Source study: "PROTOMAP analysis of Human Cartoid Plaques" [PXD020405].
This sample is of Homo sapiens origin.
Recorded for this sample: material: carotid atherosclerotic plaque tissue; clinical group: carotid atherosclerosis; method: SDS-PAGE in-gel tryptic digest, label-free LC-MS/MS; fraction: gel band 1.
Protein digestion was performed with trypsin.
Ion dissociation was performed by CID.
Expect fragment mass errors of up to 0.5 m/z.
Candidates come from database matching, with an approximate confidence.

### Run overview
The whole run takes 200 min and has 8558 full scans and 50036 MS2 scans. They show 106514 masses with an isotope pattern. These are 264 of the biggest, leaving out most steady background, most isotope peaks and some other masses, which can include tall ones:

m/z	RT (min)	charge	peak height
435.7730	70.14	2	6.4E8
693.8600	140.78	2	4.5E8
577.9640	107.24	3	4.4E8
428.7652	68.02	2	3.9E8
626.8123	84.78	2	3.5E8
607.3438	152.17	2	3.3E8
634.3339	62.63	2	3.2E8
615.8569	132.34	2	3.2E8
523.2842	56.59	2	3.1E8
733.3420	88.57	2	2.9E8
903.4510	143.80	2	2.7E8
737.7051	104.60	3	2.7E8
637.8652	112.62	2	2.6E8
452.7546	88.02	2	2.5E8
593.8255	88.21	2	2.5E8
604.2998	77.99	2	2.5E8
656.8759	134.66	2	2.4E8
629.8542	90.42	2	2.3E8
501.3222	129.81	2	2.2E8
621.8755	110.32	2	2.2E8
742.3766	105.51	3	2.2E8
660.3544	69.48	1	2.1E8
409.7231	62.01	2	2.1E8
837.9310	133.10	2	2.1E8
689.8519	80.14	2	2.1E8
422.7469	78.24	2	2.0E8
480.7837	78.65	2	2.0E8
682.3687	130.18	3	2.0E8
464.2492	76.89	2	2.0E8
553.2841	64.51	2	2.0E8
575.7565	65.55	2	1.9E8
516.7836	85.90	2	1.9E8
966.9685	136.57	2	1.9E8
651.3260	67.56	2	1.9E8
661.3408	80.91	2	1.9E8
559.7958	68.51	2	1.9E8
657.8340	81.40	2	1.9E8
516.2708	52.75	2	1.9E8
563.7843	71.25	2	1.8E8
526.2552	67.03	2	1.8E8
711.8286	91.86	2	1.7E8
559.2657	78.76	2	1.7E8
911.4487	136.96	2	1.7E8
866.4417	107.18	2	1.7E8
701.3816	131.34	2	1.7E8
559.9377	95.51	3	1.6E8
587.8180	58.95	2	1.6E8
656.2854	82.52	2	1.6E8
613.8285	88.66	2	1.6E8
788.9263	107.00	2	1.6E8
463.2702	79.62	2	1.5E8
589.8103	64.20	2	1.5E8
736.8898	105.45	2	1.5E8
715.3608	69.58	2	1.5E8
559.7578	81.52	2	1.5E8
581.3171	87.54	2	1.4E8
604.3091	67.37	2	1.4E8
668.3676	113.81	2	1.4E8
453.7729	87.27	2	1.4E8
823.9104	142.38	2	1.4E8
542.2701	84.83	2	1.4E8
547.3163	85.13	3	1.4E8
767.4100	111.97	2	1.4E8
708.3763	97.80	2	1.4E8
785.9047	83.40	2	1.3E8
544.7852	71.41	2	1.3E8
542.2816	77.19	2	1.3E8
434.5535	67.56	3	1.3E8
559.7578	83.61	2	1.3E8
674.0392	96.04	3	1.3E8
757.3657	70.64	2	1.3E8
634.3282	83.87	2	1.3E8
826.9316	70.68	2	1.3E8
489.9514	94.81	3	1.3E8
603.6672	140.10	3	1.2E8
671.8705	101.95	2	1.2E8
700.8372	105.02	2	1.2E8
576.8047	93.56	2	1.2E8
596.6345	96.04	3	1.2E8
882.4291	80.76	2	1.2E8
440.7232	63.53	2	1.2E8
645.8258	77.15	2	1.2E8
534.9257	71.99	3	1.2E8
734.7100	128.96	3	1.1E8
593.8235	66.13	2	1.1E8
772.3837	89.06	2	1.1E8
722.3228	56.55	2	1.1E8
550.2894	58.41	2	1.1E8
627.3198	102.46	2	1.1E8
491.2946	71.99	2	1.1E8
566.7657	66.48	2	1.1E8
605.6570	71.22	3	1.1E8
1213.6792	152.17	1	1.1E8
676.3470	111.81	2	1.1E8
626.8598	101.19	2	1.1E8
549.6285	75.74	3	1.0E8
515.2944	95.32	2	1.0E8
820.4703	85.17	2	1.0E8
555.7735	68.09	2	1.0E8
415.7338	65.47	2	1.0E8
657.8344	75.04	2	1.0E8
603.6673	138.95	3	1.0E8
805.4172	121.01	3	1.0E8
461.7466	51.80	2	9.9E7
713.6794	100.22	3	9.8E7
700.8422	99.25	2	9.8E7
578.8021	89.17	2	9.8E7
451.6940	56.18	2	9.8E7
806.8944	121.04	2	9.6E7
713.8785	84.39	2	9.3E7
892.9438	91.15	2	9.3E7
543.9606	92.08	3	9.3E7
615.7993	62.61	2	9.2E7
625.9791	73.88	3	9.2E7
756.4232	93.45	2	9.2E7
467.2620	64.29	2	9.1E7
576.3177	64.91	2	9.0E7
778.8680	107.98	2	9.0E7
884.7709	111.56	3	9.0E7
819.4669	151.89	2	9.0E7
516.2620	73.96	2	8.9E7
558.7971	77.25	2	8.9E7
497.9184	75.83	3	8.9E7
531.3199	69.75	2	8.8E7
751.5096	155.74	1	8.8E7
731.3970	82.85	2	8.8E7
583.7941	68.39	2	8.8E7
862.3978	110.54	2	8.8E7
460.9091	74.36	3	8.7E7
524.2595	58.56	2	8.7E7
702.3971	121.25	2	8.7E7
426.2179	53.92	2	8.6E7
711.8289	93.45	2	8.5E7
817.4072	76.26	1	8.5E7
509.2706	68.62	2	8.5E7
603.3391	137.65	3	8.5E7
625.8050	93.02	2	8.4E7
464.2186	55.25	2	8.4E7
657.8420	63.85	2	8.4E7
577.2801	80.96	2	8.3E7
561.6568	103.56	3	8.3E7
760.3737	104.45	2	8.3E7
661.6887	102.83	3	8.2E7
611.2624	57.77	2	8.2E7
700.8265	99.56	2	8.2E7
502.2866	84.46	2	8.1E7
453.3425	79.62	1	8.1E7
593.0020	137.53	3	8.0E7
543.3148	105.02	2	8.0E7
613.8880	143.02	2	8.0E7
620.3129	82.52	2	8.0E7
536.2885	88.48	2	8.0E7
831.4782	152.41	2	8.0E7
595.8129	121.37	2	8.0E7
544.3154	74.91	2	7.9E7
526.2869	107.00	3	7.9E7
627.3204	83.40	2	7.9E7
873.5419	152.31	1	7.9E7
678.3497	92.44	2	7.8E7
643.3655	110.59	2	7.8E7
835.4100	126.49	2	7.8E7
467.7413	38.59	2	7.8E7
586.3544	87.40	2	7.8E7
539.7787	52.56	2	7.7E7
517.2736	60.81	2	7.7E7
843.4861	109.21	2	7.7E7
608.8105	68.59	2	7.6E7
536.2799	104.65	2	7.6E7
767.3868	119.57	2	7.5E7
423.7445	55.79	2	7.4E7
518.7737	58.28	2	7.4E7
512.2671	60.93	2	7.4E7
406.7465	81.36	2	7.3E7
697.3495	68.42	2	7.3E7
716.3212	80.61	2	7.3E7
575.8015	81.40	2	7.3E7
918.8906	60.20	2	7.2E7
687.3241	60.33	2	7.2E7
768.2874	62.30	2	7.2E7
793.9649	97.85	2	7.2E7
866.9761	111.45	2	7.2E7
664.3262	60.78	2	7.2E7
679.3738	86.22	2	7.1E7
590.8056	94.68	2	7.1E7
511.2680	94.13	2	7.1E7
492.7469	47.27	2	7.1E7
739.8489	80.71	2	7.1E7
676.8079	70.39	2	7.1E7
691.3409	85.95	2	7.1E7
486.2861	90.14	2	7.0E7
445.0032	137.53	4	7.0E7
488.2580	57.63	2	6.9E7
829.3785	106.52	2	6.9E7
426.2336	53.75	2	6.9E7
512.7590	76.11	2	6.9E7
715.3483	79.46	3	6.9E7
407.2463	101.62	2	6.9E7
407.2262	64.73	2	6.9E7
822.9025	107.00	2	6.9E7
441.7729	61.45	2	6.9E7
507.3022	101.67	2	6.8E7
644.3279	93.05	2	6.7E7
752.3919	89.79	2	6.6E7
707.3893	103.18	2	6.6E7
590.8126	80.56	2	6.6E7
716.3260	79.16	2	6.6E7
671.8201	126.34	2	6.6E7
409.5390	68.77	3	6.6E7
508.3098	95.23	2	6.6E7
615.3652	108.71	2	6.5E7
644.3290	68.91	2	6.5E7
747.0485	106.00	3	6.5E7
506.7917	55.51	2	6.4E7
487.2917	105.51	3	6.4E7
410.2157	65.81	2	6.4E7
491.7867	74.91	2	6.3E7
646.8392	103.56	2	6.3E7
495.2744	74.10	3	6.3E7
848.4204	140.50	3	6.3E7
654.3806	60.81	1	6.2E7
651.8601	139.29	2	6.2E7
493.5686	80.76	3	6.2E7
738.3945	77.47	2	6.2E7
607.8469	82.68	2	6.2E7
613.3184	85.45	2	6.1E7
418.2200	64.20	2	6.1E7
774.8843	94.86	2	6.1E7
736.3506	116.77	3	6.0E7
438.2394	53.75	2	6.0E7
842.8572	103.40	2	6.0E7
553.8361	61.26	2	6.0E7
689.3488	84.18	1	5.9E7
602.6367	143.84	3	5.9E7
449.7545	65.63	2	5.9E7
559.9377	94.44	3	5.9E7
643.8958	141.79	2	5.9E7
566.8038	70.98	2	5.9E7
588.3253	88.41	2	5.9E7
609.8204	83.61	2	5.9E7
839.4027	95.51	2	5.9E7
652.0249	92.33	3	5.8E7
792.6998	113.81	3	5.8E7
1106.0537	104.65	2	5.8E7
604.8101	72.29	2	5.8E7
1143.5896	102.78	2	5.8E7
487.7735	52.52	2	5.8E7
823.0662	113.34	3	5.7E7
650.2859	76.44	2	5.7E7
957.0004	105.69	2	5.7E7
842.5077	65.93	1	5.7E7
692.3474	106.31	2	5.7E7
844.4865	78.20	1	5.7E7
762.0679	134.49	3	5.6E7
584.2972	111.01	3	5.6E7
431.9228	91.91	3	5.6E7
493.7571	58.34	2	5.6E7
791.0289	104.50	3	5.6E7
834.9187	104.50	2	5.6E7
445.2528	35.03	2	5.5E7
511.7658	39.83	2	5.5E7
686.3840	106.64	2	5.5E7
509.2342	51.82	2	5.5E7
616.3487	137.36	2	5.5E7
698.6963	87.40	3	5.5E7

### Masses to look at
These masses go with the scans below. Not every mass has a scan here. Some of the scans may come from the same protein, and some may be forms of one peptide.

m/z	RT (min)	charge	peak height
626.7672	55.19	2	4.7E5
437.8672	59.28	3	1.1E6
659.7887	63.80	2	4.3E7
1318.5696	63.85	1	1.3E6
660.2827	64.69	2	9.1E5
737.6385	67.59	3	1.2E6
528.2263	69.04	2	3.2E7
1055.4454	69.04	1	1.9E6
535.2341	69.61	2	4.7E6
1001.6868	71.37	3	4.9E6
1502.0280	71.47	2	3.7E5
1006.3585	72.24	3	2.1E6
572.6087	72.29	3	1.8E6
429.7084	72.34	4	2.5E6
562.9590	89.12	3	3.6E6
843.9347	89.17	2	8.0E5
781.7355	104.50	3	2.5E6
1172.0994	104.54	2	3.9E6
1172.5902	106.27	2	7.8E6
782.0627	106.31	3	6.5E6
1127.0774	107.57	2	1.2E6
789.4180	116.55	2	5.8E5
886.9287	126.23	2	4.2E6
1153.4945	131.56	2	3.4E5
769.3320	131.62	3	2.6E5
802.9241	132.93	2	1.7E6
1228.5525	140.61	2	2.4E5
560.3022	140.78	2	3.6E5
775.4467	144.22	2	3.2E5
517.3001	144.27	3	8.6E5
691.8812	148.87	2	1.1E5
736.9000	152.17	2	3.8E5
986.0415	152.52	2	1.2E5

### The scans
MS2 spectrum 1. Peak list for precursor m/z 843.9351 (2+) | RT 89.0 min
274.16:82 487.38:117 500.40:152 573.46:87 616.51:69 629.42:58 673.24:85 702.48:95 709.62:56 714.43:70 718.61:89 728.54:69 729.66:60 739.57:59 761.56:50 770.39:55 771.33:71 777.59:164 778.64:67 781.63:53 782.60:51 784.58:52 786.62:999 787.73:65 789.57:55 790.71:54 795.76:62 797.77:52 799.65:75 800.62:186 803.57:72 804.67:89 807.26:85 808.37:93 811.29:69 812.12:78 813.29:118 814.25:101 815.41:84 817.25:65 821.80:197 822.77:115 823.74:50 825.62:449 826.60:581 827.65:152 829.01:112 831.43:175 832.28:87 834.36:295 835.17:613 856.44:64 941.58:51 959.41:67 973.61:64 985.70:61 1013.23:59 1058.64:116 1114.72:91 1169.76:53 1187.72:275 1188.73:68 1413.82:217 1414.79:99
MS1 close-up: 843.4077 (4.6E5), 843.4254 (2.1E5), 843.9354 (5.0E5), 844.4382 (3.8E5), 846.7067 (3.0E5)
What each peak is: 274.16 [y2 +VR], 573.46 [y5 +VAE], 702.48 [y6 +Q(deam)], 831.43 [y7 +E], 1058.64 [y9 +VK], 1187.72 [y10 +E], 786.62 [y13^2 +RLD], 500.40 [b4], 629.42 [b5 +E], 728.54 [b6 +V], 856.44 [b7 +K], 985.70 [b8 +E], 1114.72 [b9 +Q(deam)], 1413.82 [b12 +VAE], 941.58 [y8-H2O], 1169.76 [y10-H2O], 777.59 [y13-H2O^2], 835.17 [prec-H2O^2], 832.28 [y7+i], 1188.73 [y10+i], 1414.79 [b12+i]
Rank 1: DRLDEVKEQ(deam)VAEVR
Probability correct: 0.99
From: Apolipoprotein E (APOE, P02649)

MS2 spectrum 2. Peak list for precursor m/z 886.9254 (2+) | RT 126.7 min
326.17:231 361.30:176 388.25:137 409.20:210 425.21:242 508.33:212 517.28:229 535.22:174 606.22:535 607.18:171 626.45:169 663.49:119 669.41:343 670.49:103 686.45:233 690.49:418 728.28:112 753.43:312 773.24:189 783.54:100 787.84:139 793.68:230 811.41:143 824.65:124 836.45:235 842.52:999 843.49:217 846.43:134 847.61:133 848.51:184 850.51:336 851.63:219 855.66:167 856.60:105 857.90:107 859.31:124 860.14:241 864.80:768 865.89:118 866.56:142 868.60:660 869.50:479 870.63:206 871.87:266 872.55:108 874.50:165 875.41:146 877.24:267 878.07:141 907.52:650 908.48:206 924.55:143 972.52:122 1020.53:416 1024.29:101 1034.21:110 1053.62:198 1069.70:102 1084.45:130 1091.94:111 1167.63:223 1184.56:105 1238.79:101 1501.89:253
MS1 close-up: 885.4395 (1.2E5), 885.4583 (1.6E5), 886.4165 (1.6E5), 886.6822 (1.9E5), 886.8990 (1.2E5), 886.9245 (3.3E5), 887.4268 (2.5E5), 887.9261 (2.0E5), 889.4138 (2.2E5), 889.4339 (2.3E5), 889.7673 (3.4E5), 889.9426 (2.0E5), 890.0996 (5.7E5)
What each peak is: 409.20 [y3 +HPR], 690.49 [y6 +PAI], 850.51 [y7 +C(cam)], 907.52 [y8 +G], 1020.53 [y9 +L], 1167.63 [y10 +F], 1238.79 [y11 +A], 535.22 [b4], 606.22 [b5 +A], 753.43 [b6 +F], 866.56 [b7 +L], 1501.89 [b13], 388.25 [b3-H2O], 517.28 [b4-H2O], 848.51 [b7-H2O], 607.18 [b5+i], 851.63 [y7+i], 908.48 [y8+i]
Rank 1: (fo)-EFTEAFLGC(cam)PAIHPR
Probability correct: 0.80
From: N-acetylmuramoyl-L-alanine amidase (PGLYRP2, Q96PD5), if the peptide is right

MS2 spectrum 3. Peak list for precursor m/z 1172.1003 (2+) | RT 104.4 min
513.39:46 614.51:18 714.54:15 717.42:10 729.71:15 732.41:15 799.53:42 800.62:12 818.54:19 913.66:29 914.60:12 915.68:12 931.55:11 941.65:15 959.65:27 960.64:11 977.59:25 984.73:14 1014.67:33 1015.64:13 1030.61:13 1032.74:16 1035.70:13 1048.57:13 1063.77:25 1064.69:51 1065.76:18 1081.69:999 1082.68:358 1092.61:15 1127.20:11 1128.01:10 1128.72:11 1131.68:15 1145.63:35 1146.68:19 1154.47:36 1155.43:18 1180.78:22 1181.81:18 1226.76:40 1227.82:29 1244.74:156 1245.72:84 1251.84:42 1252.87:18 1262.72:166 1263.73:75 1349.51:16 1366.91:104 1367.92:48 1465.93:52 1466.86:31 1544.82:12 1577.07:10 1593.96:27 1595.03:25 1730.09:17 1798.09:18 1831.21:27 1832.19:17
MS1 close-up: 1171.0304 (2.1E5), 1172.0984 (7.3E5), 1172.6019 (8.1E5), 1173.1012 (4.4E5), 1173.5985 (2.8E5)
What each peak is: 513.39 [y4], 614.51 [y5 +T], 799.53 [y7 +GQ], 913.66 [y8 +N], 1081.69 [y10 +PA], 1180.78 [y11 +V], 1251.84 [y12 +A], 1366.91 [y13 +D], 1465.93 [y14 +V], 1593.96 [y15 +Q], 977.59 [b9], 1262.72 [b12 +DAV], 1831.21 [b18], 1063.77 [y10-H2O], 959.65 [b9-H2O], 1145.63 [b11-H2O], 1244.74 [b12-H2O], 800.62 [y7+i], 914.60 [y8+i], 1082.68 [y10+i], 1181.81 [y11+i], 1252.87 [y12+i], 1263.73 [b12+i], 1367.92 [y13+i], 1466.86 [y14+i], 1595.03 [y15+i], 1832.19 [b18+i]
Rank 1: TETITGFQVDAVPANGQTPIQR
Probability correct: 0.99
From: Fibronectin (FN1, P02751)

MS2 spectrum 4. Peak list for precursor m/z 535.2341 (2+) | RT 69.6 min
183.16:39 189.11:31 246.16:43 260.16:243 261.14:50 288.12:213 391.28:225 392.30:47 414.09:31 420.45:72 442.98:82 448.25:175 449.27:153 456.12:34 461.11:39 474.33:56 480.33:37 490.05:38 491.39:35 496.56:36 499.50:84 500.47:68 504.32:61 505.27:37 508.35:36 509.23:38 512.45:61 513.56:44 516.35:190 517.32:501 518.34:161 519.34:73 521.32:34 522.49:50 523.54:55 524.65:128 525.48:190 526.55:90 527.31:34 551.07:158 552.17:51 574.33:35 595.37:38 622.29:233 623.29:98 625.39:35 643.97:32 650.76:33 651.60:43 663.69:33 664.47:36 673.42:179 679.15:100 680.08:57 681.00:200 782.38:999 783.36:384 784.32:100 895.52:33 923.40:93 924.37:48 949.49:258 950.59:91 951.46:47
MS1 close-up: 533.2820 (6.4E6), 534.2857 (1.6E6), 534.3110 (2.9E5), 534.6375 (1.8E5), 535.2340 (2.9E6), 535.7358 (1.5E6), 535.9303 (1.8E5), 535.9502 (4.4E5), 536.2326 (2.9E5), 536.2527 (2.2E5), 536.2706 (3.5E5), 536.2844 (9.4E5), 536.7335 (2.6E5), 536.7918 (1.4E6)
What each peak is: 391.28 [y3 +PFK], 622.29 [y5 +AC(cam)], 782.38 [y6 +C(cam)], 895.52 [y7 +L], 288.12 [b2 +C(pam)L], 679.15 [b5 +C(cam)AC(cam)], 923.40 [b7 +PF], 260.16 [a2], 448.25 [b3 or y7^2], 392.30 [y3+i], 623.29 [y5+i], 680.08 [b5+i], 783.36 [y6+i], 924.37 [b7+i]
Rank 1: C(pam)LC(cam)AC(cam)PFK
Probability correct: 0.90
From: Complement component C9 (C9, P02748)

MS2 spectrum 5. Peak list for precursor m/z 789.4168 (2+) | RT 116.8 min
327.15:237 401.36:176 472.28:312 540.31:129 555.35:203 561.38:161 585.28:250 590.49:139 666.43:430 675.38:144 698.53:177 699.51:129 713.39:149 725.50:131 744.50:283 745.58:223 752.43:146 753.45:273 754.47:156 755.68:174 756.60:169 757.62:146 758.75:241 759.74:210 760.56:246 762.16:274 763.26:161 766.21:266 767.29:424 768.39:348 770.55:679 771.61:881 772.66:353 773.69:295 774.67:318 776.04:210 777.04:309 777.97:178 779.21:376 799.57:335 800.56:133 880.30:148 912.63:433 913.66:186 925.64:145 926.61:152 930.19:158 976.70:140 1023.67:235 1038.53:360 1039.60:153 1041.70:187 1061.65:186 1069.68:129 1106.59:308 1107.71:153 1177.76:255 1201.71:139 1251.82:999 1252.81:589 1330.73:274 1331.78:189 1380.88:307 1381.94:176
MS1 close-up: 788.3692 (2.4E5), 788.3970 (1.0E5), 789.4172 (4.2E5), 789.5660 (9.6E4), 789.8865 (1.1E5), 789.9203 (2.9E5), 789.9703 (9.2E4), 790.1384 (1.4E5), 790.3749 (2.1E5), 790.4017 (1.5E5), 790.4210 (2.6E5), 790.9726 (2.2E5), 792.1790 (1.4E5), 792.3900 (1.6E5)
What each peak is: 540.31 [y4], 766.21 [y6 +LI], 1023.67 [y9 +VAS], 555.35 [b4], 725.50 [b6 +VA], 925.64 [b8 +SL], 1038.53 [b9 +I], 1201.71 [b10 +Y], 1330.73 [b11 +E], 1039.60 [b9+i], 1331.78 [b11+i]
Rank 1: RPWN(deam)VASLIYETK
Probability correct: 0.45
From: Complement component C9 (C9, P02748), if the peptide is right

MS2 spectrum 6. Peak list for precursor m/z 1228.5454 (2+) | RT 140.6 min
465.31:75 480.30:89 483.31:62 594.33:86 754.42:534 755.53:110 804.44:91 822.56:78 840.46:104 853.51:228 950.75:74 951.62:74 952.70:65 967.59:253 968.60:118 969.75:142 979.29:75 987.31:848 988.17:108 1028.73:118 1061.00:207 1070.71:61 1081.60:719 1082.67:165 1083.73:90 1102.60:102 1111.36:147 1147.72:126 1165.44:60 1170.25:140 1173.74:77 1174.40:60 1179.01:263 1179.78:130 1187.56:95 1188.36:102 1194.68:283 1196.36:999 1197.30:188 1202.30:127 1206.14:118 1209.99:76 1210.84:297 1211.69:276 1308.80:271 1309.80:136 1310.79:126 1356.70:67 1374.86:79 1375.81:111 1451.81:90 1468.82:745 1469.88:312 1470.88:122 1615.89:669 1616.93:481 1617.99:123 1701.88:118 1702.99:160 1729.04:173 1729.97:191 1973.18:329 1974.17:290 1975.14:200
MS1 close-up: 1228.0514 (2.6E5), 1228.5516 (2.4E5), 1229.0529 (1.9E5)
What each peak is: 480.30 [y4], 594.33 [y5 +N], 754.42 [y6 +C(cam)], 853.51 [y7 +V], 967.59 [y8 +N], 1081.60 [y9 +N], 1194.68 [y10 +I], 1061.00 [y17^2], 483.31 [b4], 840.46 [b7 +PFL], 1147.72 [b9 +FC(cam)], 1375.81 [b11 +N(deam)I], 1702.99 [b14 +NNV], 950.75 [y8-NH3], 1451.81 [y12-H2O], 465.31 [b4-H2O], 822.56 [b7-H2O], 969.75 [b8-H2O], 987.31 [b8 or y16^2], 755.53 [y6+i], 968.60 [y8+i], 1082.67 [y9+i]
Rank 1: FSTM(ox)PFLFC(cam)N(deam)INNVC(cam)NFASR
Probability correct: 0.55
Alternative assignments: FSTM(ox)PFLFC(cam)NINNVC(cam)NFASR via the M+1 peak, probability 0.30; FSTM(ox)PFLFC(cam)NIN(deam)NVC(cam)NFASR, probability 0.05
From: Collagen alpha-1(IV) chain (COL4A1, P02462)

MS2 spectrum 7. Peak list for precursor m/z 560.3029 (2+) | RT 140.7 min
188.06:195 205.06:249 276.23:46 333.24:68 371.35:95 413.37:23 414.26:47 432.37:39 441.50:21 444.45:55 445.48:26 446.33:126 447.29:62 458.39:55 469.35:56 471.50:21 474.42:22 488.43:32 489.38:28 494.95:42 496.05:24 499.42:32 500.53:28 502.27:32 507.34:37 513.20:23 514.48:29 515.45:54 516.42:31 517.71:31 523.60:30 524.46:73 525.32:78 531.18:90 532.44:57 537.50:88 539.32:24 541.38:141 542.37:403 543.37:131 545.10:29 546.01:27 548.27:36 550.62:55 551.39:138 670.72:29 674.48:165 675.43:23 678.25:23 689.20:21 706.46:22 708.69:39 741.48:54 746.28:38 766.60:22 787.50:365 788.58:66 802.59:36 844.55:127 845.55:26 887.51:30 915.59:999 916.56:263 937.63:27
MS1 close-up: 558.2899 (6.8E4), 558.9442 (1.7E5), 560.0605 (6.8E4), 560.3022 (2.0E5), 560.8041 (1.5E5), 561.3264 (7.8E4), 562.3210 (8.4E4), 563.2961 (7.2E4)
What each peak is: 205.06 [y1 +W], 276.23 [y2 +A], 333.24 [y3 +G], 446.33 [y4 +L], 706.46 [y6 +FL], 414.26 [b3 +LYH], 674.48 [b5 +FL], 787.50 [b6 +L], 844.55 [b7 +G], 915.59 [b8 +A], 541.38 [y5-H2O], 551.39 [prec-H2O^2], 675.43 [b5+i], 788.58 [b6+i], 845.55 [b7+i], 916.56 [b8+i]
Rank 1: LYHFLLGAW
Probability correct: 0.98
From: N-acetylmuramoyl-L-alanine amidase (PGLYRP2, Q96PD5)

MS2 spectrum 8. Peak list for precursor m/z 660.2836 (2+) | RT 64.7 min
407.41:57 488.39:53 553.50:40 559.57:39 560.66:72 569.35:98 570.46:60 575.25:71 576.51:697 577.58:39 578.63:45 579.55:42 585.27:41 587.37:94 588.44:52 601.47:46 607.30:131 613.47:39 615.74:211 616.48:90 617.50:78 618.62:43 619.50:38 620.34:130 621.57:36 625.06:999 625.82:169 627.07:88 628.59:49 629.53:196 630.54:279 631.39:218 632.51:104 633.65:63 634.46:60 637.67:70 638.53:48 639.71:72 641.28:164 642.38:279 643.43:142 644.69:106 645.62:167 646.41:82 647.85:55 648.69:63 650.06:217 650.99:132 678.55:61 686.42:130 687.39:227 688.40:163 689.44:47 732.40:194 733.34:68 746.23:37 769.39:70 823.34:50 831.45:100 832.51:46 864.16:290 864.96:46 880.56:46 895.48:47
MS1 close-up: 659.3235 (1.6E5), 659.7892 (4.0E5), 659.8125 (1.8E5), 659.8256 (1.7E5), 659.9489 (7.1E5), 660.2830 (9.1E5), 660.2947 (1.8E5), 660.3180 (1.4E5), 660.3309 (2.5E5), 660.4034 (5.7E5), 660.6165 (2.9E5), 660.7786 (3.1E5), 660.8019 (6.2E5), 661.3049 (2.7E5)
What each peak is: 569.35 [y4], 732.40 [y5 +Y], 831.45 [y6 +V], 488.39 [b5], 587.37 [b6 +V], 895.48 [b8-H2O], 733.34 [y5+i], 832.51 [y6+i]
Rank 1: AEDTAVYYC(cam)AR via the M+1 peak
Probability correct: 0.45
Alternative assignments: AEDTAVYYC(cam)AR(cit), probability 0.40
From: Immunoglobulin alpha-2 heavy chain (P0DOX2) (or a close relative)

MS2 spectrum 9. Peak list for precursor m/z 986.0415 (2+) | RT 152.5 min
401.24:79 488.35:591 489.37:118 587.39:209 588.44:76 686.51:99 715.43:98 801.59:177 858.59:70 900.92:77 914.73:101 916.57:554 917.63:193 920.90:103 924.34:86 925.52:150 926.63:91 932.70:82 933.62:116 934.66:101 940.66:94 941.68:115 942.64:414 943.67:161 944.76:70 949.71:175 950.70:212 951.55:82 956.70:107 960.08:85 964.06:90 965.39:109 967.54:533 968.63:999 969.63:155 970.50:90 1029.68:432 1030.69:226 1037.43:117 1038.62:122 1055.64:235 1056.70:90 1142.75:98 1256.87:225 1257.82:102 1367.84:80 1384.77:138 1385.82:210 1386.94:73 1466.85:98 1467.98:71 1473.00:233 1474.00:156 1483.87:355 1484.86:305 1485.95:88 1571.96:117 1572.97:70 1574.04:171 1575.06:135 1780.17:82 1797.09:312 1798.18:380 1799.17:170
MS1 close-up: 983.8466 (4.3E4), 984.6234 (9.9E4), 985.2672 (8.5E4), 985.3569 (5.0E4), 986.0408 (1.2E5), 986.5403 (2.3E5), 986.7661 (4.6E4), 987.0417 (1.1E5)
What each peak is: 401.24 [y3 +LIR], 488.35 [y4 +S], 587.39 [y5 +V], 686.51 [y6 +V], 801.59 [y7 +D], 916.57 [y8 +D], 1029.68 [y9 +I], 1142.75 [y10 +L], 1256.87 [y11 +N], 1385.82 [y12 +E], 1473.00 [y13 +S], 1574.04 [y14 +T], 900.92 [y16^2 +NI], 950.70 [y17^2 +V], 715.43 [b7], 942.64 [b9 +NL], 1055.64 [b10 +I], 1384.77 [b13 +DDV], 1483.87 [b14 +V], 1797.09 [b17 +SLI], 941.68 [y17-H2O^2], 925.52 [b9-NH3], 1038.62 [b10-NH3], 1466.85 [b14-NH3], 489.37 [y4+i], 588.44 [y5+i], 917.63 [y8+i], 926.63 [b9-NH3+i], 943.67 [b9+i], 1030.69 [y9+i], 1056.70 [b10+i], 1257.82 [y11+i], 1386.94 [y12+i], 1467.98 [b14-NH3+i], 1474.00 [y13+i], 1484.86 [b14+i], 1575.06 [y14+i], 1798.18 [b17+i]
Rank 1: AVNITSENLIDDVVSLIR
Probability correct: 0.99
From: Complement component C9 (C9, P02748)

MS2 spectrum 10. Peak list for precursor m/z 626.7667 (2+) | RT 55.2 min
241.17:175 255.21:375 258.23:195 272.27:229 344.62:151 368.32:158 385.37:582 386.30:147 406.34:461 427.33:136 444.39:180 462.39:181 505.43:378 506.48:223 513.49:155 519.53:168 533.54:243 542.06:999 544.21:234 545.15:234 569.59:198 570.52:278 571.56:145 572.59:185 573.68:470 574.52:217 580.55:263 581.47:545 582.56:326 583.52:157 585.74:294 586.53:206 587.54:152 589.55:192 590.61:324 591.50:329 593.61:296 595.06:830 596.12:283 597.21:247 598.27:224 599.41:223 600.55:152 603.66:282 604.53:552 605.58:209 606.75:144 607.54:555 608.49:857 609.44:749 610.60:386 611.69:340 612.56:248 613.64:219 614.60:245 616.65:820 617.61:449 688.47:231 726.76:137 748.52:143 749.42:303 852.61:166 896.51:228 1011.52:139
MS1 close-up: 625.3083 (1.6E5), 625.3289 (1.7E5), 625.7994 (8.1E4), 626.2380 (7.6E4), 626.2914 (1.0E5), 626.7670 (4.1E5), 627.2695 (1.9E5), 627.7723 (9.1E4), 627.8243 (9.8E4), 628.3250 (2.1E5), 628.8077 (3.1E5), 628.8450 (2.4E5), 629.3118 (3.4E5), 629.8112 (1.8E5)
What each peak is: 406.34 [y3 +C(pam)GR], 505.43 [y4 +V], 749.42 [y6 +ED], 896.51 [y7 +M(ox)], 1011.52 [y8 +D], 542.06 [y9^2 +A], 570.52 [y10^2 +G], 748.52 [b7]
Rank 1: LGADM(ox)EDVC(pam)GR
Probability correct: 0.70
From: Apolipoprotein E (APOE, P02649), if the peptide is right

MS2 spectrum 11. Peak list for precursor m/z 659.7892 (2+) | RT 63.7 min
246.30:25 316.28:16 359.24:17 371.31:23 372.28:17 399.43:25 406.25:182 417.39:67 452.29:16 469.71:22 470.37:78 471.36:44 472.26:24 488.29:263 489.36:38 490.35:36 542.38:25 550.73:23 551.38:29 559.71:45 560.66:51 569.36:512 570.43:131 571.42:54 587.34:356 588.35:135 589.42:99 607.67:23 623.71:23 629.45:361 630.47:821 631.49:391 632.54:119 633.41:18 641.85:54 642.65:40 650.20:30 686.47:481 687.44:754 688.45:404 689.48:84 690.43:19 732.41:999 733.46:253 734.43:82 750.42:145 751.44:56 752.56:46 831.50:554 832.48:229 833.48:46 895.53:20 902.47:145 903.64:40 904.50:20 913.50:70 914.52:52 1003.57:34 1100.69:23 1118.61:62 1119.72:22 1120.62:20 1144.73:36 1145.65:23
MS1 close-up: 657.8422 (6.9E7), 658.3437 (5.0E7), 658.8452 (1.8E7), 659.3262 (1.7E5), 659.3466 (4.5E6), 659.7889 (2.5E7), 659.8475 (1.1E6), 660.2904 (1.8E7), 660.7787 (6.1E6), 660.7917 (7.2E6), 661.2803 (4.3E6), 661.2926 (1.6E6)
What each peak is: 246.30 [y2 +AR], 406.25 [y3 +C(cam)], 569.36 [y4 +Y], 732.41 [y5 +Y], 831.50 [y6 +V], 902.47 [y7 +A], 1003.57 [y8 +T], 1118.61 [y9 +D], 316.28 [b3 +AED], 417.39 [b4 +T], 488.29 [b5 +A], 587.34 [b6 +V], 750.42 [b7 +Y], 913.50 [b8 +Y], 470.37 [b5-H2O], 895.53 [b8-H2O], 489.36 [b5+i], 570.43 [y4+i], 588.35 [b6+i], 733.46 [y5+i], 751.44 [b7+i], 832.48 [y6+i], 903.64 [y7+i], 914.52 [b8+i], 1119.72 [y9+i]
Rank 1: AEDTAVYYC(cam)AR
Probability correct: 0.99
From: Immunoglobulin alpha-2 heavy chain (P0DOX2) (or a close relative)

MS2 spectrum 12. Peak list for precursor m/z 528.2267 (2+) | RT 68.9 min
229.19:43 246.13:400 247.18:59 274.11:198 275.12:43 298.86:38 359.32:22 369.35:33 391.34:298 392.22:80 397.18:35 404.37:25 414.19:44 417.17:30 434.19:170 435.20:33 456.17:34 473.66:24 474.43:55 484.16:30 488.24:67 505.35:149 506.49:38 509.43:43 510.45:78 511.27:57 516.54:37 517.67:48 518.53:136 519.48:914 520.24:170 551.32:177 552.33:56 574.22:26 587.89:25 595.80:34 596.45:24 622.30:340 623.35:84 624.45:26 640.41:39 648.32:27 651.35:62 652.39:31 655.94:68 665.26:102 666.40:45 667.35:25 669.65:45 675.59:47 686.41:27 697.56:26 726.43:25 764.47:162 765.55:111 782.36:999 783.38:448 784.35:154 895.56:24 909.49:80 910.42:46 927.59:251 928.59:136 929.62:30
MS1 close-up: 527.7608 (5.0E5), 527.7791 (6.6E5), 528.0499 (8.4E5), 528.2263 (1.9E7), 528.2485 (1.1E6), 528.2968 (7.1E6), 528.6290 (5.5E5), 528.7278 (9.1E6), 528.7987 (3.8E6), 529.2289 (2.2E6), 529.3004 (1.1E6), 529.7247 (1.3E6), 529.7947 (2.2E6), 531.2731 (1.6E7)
Compared with scan 4, the neutral mass is about 14.01 Da lighter. The peaks in common include that scan's y3, y5 and y6. Shifted by that mass: scan 4's b2 to 274.11, b5 to 665.26, b7 to 909.49.
What each peak is: 391.34 [y3 +PFK], 551.32 [y4 +C(cam)], 622.30 [y5 +A], 782.36 [y6 +C(cam)], 274.11 [b2 +C(cam)L], 434.19 [b3 +C(cam)], 505.35 [b4 +A], 665.26 [b5 +C(cam)], 909.49 [b7 +PF], 246.13 [a2], 519.48 [prec-H2O^2], 392.22 [y3+i], 435.20 [b3+i], 506.49 [b4+i], 552.33 [y4+i], 623.35 [y5+i], 666.40 [b5+i], 783.38 [y6+i], 910.42 [b7+i]
Rank 1: C(cam)LC(cam)AC(cam)PFK
Probability correct: 0.99
From: Complement component C9 (C9, P02748)

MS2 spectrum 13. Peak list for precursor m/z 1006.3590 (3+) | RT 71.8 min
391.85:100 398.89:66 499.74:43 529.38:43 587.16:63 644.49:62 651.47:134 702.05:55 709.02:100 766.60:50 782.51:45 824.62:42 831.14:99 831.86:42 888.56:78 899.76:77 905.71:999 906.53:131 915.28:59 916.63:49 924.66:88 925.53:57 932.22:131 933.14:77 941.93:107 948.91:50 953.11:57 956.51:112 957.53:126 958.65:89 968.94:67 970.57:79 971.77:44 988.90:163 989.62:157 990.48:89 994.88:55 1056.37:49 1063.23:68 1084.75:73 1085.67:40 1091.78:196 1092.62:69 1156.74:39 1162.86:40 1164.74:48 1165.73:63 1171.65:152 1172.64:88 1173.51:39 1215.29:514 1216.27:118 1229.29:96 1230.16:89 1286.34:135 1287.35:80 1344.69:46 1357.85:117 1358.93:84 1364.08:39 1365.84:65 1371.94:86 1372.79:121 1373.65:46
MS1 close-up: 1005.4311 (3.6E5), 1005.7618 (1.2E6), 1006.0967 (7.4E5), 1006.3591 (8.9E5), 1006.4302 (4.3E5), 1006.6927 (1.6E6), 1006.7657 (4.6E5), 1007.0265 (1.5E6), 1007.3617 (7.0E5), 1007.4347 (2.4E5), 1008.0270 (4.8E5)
What each peak is: 529.38 [y4], 782.51 [y6 +PR], 391.85 [y6^2], 499.74 [y8^2 +SE], 651.47 [y10^2 +C(cam)E(me)], 766.60 [y12^2 +DD], 831.14 [y13^2 +E], 888.56 [y14^2 +D], 932.22 [y15^2 +S], 1091.78 [y18^2 +GDF], 1171.65 [y19^2 +C(cam)], 1229.29 [y20^2 +D], 1286.34 [y21^2 +N], 1371.94 [y23^2 +GD], 709.02 [y11^2 or y17^3]
Rank 1: C(cam)NGDNDC(cam)GDFSDEDDC(cam)E(me)SEPRPPC(cam)R
Probability correct: 0.25
Alternative assignments: C(cam)NGDNDC(cam)GDFSDEDD(me)C(cam)ESEPRPPC(cam)R, probability 0.15; C(cam)NGDNDC(cam)GDFSDED(me)DC(cam)ESEPRPPC(cam)R, probability 0.15; C(cam)NGDNDC(cam)GDFSDEDDC(cam)ESE(me)PRPPC(cam)R, probability 0.15
From: Complement component C9 (C9, P02748), if the peptide is right

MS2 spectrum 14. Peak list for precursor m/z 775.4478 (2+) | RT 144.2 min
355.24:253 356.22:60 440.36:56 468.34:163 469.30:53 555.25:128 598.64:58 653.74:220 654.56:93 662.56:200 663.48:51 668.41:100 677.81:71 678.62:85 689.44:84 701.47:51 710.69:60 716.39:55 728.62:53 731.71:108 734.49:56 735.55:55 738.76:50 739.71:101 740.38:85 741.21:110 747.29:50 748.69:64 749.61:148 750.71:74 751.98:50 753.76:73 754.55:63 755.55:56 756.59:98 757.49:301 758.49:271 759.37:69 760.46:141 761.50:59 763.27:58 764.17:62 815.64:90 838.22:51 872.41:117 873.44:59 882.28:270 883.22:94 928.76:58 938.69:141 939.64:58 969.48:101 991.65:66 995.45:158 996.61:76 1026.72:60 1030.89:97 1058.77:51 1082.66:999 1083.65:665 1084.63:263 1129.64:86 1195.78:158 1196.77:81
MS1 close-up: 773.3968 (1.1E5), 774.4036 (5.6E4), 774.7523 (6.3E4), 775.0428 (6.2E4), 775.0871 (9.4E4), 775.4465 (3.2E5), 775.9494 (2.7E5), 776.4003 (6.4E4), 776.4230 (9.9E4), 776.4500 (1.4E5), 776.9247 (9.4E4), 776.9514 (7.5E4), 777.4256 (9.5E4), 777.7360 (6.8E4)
What each peak is: 555.25 [y4], 668.41 [y5 +L], 815.64 [y6 +F], 872.41 [y7 +G], 1082.66 [y9 +PL], 1195.78 [y10 +L], 662.56 [y11^2 +Q], 355.24 [b3 +LLQ], 468.34 [b4 +L], 678.62 [b6 +PL], 995.45 [b9 +GFL], 440.36 [a4], 356.22 [b3+i], 469.30 [b4+i], 873.44 [y7+i], 996.61 [b9+i], 1083.65 [y9+i], 1196.77 [y10+i]
Rank 1: LLQLPLGFLYVHH
Probability correct: 0.99
From: N-acetylmuramoyl-L-alanine amidase (PGLYRP2, Q96PD5)

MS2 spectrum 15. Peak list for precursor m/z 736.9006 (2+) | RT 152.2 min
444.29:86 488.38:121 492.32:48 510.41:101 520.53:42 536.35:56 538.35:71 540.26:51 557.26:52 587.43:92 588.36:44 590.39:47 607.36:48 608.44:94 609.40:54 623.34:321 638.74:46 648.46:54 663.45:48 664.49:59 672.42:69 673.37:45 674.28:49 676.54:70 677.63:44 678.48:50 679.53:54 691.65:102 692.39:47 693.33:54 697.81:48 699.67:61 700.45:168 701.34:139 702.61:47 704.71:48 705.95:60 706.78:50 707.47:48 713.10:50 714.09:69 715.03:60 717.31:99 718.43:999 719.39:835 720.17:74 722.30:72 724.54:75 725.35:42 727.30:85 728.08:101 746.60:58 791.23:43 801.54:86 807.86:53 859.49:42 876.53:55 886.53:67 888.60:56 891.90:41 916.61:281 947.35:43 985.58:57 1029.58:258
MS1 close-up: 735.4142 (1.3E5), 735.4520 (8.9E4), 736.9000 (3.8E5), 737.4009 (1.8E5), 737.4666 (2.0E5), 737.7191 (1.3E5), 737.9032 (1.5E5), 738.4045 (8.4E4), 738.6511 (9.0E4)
Against scan 9, this peptide measures about 498.28 Da lighter. The peaks in common include scan 9's y4, y5, y7, y8 and y9. Shifted by that mass: that scan's b9 to 444.29 (b4 here), b10 to 557.26 (b5 here), b13 to 886.53 (b8 here), b14 to 985.58 (b9 here).
What each peak is: 488.38 [y4], 587.43 [y5 +V], 801.54 [y7 +DV], 916.61 [y8 +D], 1029.58 [y9 +I], 444.29 [b4], 557.26 [b5 +I], 672.42 [b6 +D], 886.53 [b8 +DV], 985.58 [b9 +V], 540.26 [b5-NH3], 728.08 [prec-H2O^2], 588.36 [y5+i]
Rank 1: SENLIDDVVSLIR
Probability correct: 0.99
From: Complement component C9 (C9, P02748)

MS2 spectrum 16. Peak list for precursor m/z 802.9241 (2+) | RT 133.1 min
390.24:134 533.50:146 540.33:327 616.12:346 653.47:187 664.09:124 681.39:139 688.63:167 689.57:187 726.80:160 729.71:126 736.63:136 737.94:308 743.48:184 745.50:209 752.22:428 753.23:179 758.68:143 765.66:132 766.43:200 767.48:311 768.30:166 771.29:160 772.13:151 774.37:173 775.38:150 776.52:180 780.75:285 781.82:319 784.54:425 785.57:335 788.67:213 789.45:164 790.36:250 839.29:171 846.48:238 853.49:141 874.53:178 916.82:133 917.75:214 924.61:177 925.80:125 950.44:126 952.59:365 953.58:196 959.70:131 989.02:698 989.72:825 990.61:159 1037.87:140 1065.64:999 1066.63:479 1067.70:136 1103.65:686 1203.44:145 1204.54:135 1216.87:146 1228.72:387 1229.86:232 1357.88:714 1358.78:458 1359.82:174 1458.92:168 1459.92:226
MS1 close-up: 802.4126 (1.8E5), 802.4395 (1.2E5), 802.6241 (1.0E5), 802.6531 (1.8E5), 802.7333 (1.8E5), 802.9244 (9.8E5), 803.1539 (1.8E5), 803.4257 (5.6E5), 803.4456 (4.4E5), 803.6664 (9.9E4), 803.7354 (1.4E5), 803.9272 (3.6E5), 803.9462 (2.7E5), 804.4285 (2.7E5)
What each peak is: 540.33 [y4], 766.43 [y6 +LI], 853.49 [y7 +S], 924.61 [y8 +A], 681.39 [b5], 952.59 [b8 +ASL], 1065.64 [b9 +I], 533.50 [b9^2], 1228.72 [b10 +Y], 1357.88 [b11 +E], 1458.92 [b12 +T], 653.47 [y5 or a5], 925.80 [y8+i], 953.58 [b8+i], 1066.63 [b9+i], 1229.86 [b10+i], 1358.78 [b11+i]
Rank 1: (fo)-RPWNVASLIYETK
Probability correct: 0.30
From: Complement component C9 (C9, P02748), if the peptide is right

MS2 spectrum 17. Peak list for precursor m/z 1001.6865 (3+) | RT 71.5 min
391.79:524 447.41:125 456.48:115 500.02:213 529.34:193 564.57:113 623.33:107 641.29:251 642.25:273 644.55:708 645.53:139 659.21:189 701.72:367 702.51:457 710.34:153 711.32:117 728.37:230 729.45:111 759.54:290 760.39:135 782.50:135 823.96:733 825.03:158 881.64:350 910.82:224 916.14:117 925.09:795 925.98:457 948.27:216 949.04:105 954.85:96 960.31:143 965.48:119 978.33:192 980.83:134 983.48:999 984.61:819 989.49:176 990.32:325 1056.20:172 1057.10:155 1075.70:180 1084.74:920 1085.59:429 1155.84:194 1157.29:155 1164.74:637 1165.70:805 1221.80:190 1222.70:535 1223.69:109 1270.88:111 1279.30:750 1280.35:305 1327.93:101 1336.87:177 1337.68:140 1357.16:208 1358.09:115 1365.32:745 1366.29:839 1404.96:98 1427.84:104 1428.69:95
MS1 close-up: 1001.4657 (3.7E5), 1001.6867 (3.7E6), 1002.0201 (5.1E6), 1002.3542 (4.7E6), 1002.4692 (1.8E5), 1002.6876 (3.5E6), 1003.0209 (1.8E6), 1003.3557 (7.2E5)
What each peak is: 529.34 [y4], 782.50 [y6 +PR], 391.79 [y6^2], 456.48 [y7^2 +E], 500.02 [y8^2 +S], 644.55 [y10^2 +C(cam)E], 701.72 [y11^2 +D], 759.54 [y12^2 +D], 823.96 [y13^2 +E], 881.64 [y14^2 +D], 925.09 [y15^2 +S], 1056.20 [y17^2 +DF], 1084.74 [y18^2 +G], 1164.74 [y19^2 +C(cam)], 1221.80 [y20^2 +D], 1279.30 [y21^2 +N], 1336.87 [y22^2 +D], 1365.32 [y23^2 +G], 989.49 [y16-H2O^2], 659.21 [b6-NH3]
Rank 1: C(cam)NGDNDC(cam)GDFSDEDDC(cam)ESEPRPPC(cam)R
Probability correct: 0.99
From: Complement component C9 (C9, P02748)

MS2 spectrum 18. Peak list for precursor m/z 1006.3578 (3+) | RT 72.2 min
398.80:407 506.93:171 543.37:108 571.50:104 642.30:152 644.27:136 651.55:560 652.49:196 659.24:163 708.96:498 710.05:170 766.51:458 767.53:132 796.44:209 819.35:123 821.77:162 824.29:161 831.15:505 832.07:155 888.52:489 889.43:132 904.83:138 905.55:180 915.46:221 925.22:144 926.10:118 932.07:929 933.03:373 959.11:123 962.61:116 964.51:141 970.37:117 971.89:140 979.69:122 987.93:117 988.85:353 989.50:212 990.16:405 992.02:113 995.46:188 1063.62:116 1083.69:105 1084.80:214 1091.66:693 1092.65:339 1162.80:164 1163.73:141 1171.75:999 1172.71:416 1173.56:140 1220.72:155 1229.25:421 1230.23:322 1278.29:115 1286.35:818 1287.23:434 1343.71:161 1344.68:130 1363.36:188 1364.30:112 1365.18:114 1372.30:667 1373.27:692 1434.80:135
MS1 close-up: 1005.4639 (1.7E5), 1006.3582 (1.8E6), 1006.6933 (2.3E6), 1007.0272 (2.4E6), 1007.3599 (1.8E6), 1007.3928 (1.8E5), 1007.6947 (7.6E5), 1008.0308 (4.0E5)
Compared with scan 17, this peptide measures about 14.01 Da heavier. Moved by the same mass, divided by the ion's charge: that scan's y4 to 543.37, y6 to 796.44, y6^2 to 398.80, y8^2 to 506.93, y10^2 to 651.55.
What each peak is: 543.37 [y4], 796.44 [y6 +PR], 398.80 [y6^2], 925.22 [y7 +E], 506.93 [y8^2 +S], 571.50 [y9^2 +E], 651.55 [y10^2 +C(cam)], 766.51 [y12^2 +DD], 831.15 [y13^2 +E], 888.52 [y14^2 +D], 932.07 [y15^2 +S], 1091.66 [y18^2 +GDF], 1171.75 [y19^2 +C(cam)], 1229.25 [y20^2 +D], 1343.71 [y22^2 +DN], 1372.30 [y23^2 +G], 995.46 [y8-NH3], 659.24 [b6-NH3], 708.96 [y11^2 or y17^3], 1286.35 [b22^2 or y21^2]
Rank 1: C(cam)NGDNDC(cam)GDFSDEDDC(cam)ESEPRPPC(pam)R
Probability correct: 0.70
From: Complement component C9 (C9, P02748), if the peptide is right

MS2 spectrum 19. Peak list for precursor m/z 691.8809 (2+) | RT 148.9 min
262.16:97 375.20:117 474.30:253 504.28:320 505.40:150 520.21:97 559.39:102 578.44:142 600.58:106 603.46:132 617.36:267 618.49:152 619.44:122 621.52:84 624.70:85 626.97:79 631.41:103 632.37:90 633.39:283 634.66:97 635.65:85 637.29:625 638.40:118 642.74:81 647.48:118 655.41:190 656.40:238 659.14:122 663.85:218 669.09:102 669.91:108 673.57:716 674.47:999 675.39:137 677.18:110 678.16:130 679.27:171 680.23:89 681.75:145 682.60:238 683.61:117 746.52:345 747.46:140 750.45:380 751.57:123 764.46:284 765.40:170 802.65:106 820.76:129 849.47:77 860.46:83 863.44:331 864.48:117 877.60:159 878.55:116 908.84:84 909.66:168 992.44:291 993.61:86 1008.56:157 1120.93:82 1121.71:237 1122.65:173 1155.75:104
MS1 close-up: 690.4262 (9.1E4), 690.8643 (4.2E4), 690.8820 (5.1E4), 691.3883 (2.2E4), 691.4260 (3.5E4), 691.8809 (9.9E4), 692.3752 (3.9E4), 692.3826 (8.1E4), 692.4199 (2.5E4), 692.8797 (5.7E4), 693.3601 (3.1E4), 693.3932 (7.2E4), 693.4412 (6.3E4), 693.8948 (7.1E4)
What each peak is: 262.16 [y2 +DK], 375.20 [y3 +L], 474.30 [y4 +V], 637.29 [y5 +Y], 750.45 [y6 +I], 863.44 [y7 +L], 992.44 [y8 +E], 1155.75 [y9 +Y], 578.44 [y9^2], 520.21 [b5], 633.39 [b6 +L], 746.52 [b7 +I], 909.66 [b8 +Y], 1008.56 [b9 +V], 1121.71 [b10 +L], 638.40 [y5+i], 747.46 [b7+i], 751.57 [y6+i], 864.48 [y7+i], 993.61 [y8+i], 1122.65 [b10+i]
Rank 1: GGLYELIYVLDK
Probability correct: 0.99
From: Complement component C9 (C9, P02748)

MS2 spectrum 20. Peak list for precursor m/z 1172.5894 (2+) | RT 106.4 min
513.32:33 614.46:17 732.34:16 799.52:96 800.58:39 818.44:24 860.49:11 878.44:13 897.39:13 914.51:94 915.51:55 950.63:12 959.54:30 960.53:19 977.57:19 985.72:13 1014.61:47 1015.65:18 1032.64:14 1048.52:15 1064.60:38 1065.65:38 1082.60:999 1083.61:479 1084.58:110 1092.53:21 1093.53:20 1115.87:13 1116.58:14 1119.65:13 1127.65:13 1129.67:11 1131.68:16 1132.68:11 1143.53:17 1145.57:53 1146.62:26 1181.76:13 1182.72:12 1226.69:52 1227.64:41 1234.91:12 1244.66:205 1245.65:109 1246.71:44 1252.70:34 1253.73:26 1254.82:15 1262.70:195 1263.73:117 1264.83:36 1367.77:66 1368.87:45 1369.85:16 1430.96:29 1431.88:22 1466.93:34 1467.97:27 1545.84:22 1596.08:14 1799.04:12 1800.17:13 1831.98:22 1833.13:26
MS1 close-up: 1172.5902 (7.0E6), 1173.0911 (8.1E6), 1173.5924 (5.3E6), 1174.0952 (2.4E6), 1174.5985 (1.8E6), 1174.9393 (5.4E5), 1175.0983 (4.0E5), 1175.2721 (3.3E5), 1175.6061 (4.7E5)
Relative to scan 3, the neutral mass is about 0.98 Da heavier. Shared peaks include that scan's b9, b12, y4, y5 and y7.
What each peak is: 513.32 [y4], 614.46 [y5 +T], 799.52 [y7 +GQ], 914.51 [y8 +N(deam)], 1082.60 [y10 +PA], 1252.70 [y12 +AV], 1367.77 [y13 +D], 1466.93 [y14 +V], 977.57 [b9], 1092.53 [b10 +D], 1262.70 [b12 +AV], 1430.96 [b14 +PA], 1545.84 [b15 +N(deam)], 1831.98 [b18 +GQT], 1065.65 [y10-NH3], 860.49 [b8-H2O], 959.54 [b9-H2O], 1145.57 [b11-H2O], 1244.66 [b12-H2O], 800.58 [y7+i], 915.51 [y8+i], 1083.61 [y10+i], 1253.73 [y12+i], 1263.73 [b12+i], 1368.87 [y13+i], 1431.88 [b14+i], 1467.97 [y14+i], 1833.13 [b18+i]
Rank 1: TETITGFQVDAVPAN(deam)GQTPIQR
Probability correct: 0.98
From: Fibronectin (FN1, P02751)

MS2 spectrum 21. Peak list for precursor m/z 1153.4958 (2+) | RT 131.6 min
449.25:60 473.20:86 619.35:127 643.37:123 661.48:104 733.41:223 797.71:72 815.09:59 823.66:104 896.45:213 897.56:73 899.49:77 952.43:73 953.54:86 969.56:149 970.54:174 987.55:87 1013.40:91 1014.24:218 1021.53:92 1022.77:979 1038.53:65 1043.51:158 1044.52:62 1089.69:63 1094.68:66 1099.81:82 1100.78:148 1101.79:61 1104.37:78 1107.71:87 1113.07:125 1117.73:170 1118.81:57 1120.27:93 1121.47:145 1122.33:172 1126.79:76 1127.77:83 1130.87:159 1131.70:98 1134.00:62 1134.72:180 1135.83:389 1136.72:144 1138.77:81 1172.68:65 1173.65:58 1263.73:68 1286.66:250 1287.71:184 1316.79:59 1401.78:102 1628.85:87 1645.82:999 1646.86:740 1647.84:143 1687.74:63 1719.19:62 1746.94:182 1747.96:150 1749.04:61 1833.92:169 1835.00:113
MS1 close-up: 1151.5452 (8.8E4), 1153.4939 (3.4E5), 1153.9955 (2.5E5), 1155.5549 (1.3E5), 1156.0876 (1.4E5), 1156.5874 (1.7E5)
What each peak is: 449.25 [y3 +C(cam)NR], 619.35 [y5 +GL], 733.41 [y6 +N], 896.45 [y7 +Y], 1043.51 [y8 +F], 1172.68 [y9 +E], 1286.66 [y10 +N], 1401.78 [y11 +D], 1645.82 [y13 +PF], 823.66 [y13^2], 1746.94 [y14 +T], 1833.92 [y15 +S], 1022.77 [y17^2 +PL], 473.20 [b4], 661.48 [b6 +ST], 1263.73 [b11], 1687.74 [b14 +FYN], 1628.85 [y13-NH3], 643.37 [b6-H2O], 897.56 [y7+i], 1044.52 [y8+i], 1173.65 [y9+i], 1287.71 [y10+i], 1646.86 [y13+i], 1747.96 [y14+i], 1835.00 [y15+i]
Rank 1: M(ox)DPLSTPFDNEFYNGLC(cam)NR
Probability correct: 0.98
From: Complement component C9 (C9, P02748)

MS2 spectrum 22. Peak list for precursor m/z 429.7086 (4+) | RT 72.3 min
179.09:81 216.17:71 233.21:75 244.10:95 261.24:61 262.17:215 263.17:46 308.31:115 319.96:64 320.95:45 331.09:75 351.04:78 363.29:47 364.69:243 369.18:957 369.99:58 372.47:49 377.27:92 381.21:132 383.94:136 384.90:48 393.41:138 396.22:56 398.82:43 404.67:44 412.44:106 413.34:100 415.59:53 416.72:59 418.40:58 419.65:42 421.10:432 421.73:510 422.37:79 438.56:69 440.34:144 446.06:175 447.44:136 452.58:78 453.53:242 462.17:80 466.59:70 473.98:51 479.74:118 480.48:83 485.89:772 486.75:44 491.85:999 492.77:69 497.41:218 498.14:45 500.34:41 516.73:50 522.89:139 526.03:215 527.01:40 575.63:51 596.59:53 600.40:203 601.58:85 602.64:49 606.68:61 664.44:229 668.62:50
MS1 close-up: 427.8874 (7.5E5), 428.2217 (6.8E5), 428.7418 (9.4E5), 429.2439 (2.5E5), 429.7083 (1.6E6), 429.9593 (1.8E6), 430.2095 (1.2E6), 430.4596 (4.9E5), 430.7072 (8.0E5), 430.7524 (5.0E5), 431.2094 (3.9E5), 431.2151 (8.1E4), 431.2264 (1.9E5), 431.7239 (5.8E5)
What each peak is: 262.17 [y2 +SR], 377.27 [y3 +N(deam)], 393.41 [y7^2], 462.17 [y8^2 +H], 308.31 [y8^3], 497.41 [y9^2 +A], 526.03 [y10^2 +G], 446.06 [y12^3 +WV], 491.85 [y13^3 +H], 244.10 [b2 +GW], 381.21 [b3 +H], 447.44 [b12^3], 485.89 [b13^3 +N(deam)], 216.17 [a2]
Rank 1: GWHWVGAHTLGHN(deam)SR
Probability correct: 0.90
From: N-acetylmuramoyl-L-alanine amidase (PGLYRP2, Q96PD5)

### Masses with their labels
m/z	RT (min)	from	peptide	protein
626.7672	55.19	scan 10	LGADM(ox)EDVC(pam)GR (uncertain)	APOE, if the peptide is right
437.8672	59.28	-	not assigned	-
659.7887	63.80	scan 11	AEDTAVYYC(cam)AR	Immunoglobulin alpha-2 heavy chain (P0DOX2) (or a close relative)
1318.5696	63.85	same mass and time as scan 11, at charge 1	AEDTAVYYC(cam)AR	Immunoglobulin alpha-2 heavy chain (P0DOX2) (or a close relative)
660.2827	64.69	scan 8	AEDTAVYYC(cam)AR via the M+1 peak (uncertain)	Immunoglobulin alpha-2 heavy chain (P0DOX2) (or a close relative)
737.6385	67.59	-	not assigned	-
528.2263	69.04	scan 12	C(cam)LC(cam)AC(cam)PFK	C9
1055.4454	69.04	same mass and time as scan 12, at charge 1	C(cam)LC(cam)AC(cam)PFK	C9
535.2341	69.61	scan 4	C(pam)LC(cam)AC(cam)PFK	C9
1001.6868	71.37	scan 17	C(cam)NGDNDC(cam)GDFSDEDDC(cam)ESEPRPPC(cam)R	C9
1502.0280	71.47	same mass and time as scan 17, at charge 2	C(cam)NGDNDC(cam)GDFSDEDDC(cam)ESEPRPPC(cam)R	C9
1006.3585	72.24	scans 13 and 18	C(cam)NGDNDC(cam)GDFSDEDDC(cam)ESEPRPPC(pam)R (uncertain)	C9, if the peptide is right
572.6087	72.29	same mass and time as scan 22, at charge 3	GWHWVGAHTLGHN(deam)SR	PGLYRP2
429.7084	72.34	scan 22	GWHWVGAHTLGHN(deam)SR	PGLYRP2
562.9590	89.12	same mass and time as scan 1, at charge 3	DRLDEVKEQ(deam)VAEVR	APOE
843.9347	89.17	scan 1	DRLDEVKEQ(deam)VAEVR	APOE
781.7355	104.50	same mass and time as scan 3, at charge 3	TETITGFQVDAVPANGQTPIQR	FN1
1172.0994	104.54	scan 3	TETITGFQVDAVPANGQTPIQR	FN1
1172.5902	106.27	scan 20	TETITGFQVDAVPAN(deam)GQTPIQR	FN1
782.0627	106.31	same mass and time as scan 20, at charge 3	TETITGFQVDAVPAN(deam)GQTPIQR	FN1
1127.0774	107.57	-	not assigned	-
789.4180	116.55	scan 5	RPWN(deam)VASLIYETK (only a guess)	C9, if the peptide is right
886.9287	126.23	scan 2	(fo)-EFTEAFLGC(cam)PAIHPR (uncertain)	PGLYRP2, if the peptide is right
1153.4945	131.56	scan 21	M(ox)DPLSTPFDNEFYNGLC(cam)NR	C9
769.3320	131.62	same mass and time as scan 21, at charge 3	M(ox)DPLSTPFDNEFYNGLC(cam)NR	C9
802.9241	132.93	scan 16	(fo)-RPWNVASLIYETK (only a guess)	C9, if the peptide is right
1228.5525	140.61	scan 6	FSTM(ox)PFLFC(cam)N(deam)INNVC(cam)NFASR (modification uncertain)	COL4A1
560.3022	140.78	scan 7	LYHFLLGAW	PGLYRP2
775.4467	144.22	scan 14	LLQLPLGFLYVHH	PGLYRP2
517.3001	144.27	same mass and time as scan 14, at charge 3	LLQLPLGFLYVHH	PGLYRP2
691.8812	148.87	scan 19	GGLYELIYVLDK	C9
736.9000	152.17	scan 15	SENLIDDVVSLIR	C9
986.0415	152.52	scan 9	AVNITSENLIDDVVSLIR	C9

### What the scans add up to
- Scans 4, 9, 12, 15, 17, 19 and 21: 6 peptides of Complement component C9 (C9, P02748). These scans cover residues 119-143, 165-183, 353-364, 413-430 and 526-533 of its 559 residues. Scans 5, 13, 16 and 18 may belong here too.
- Scans 7, 14 and 22: 3 peptides of N-acetylmuramoyl-L-alanine amidase (PGLYRP2, Q96PD5). These scans cover residues 66-74, 399-411 and 462-476 of its 576 residues. Scan 2 may belong here too.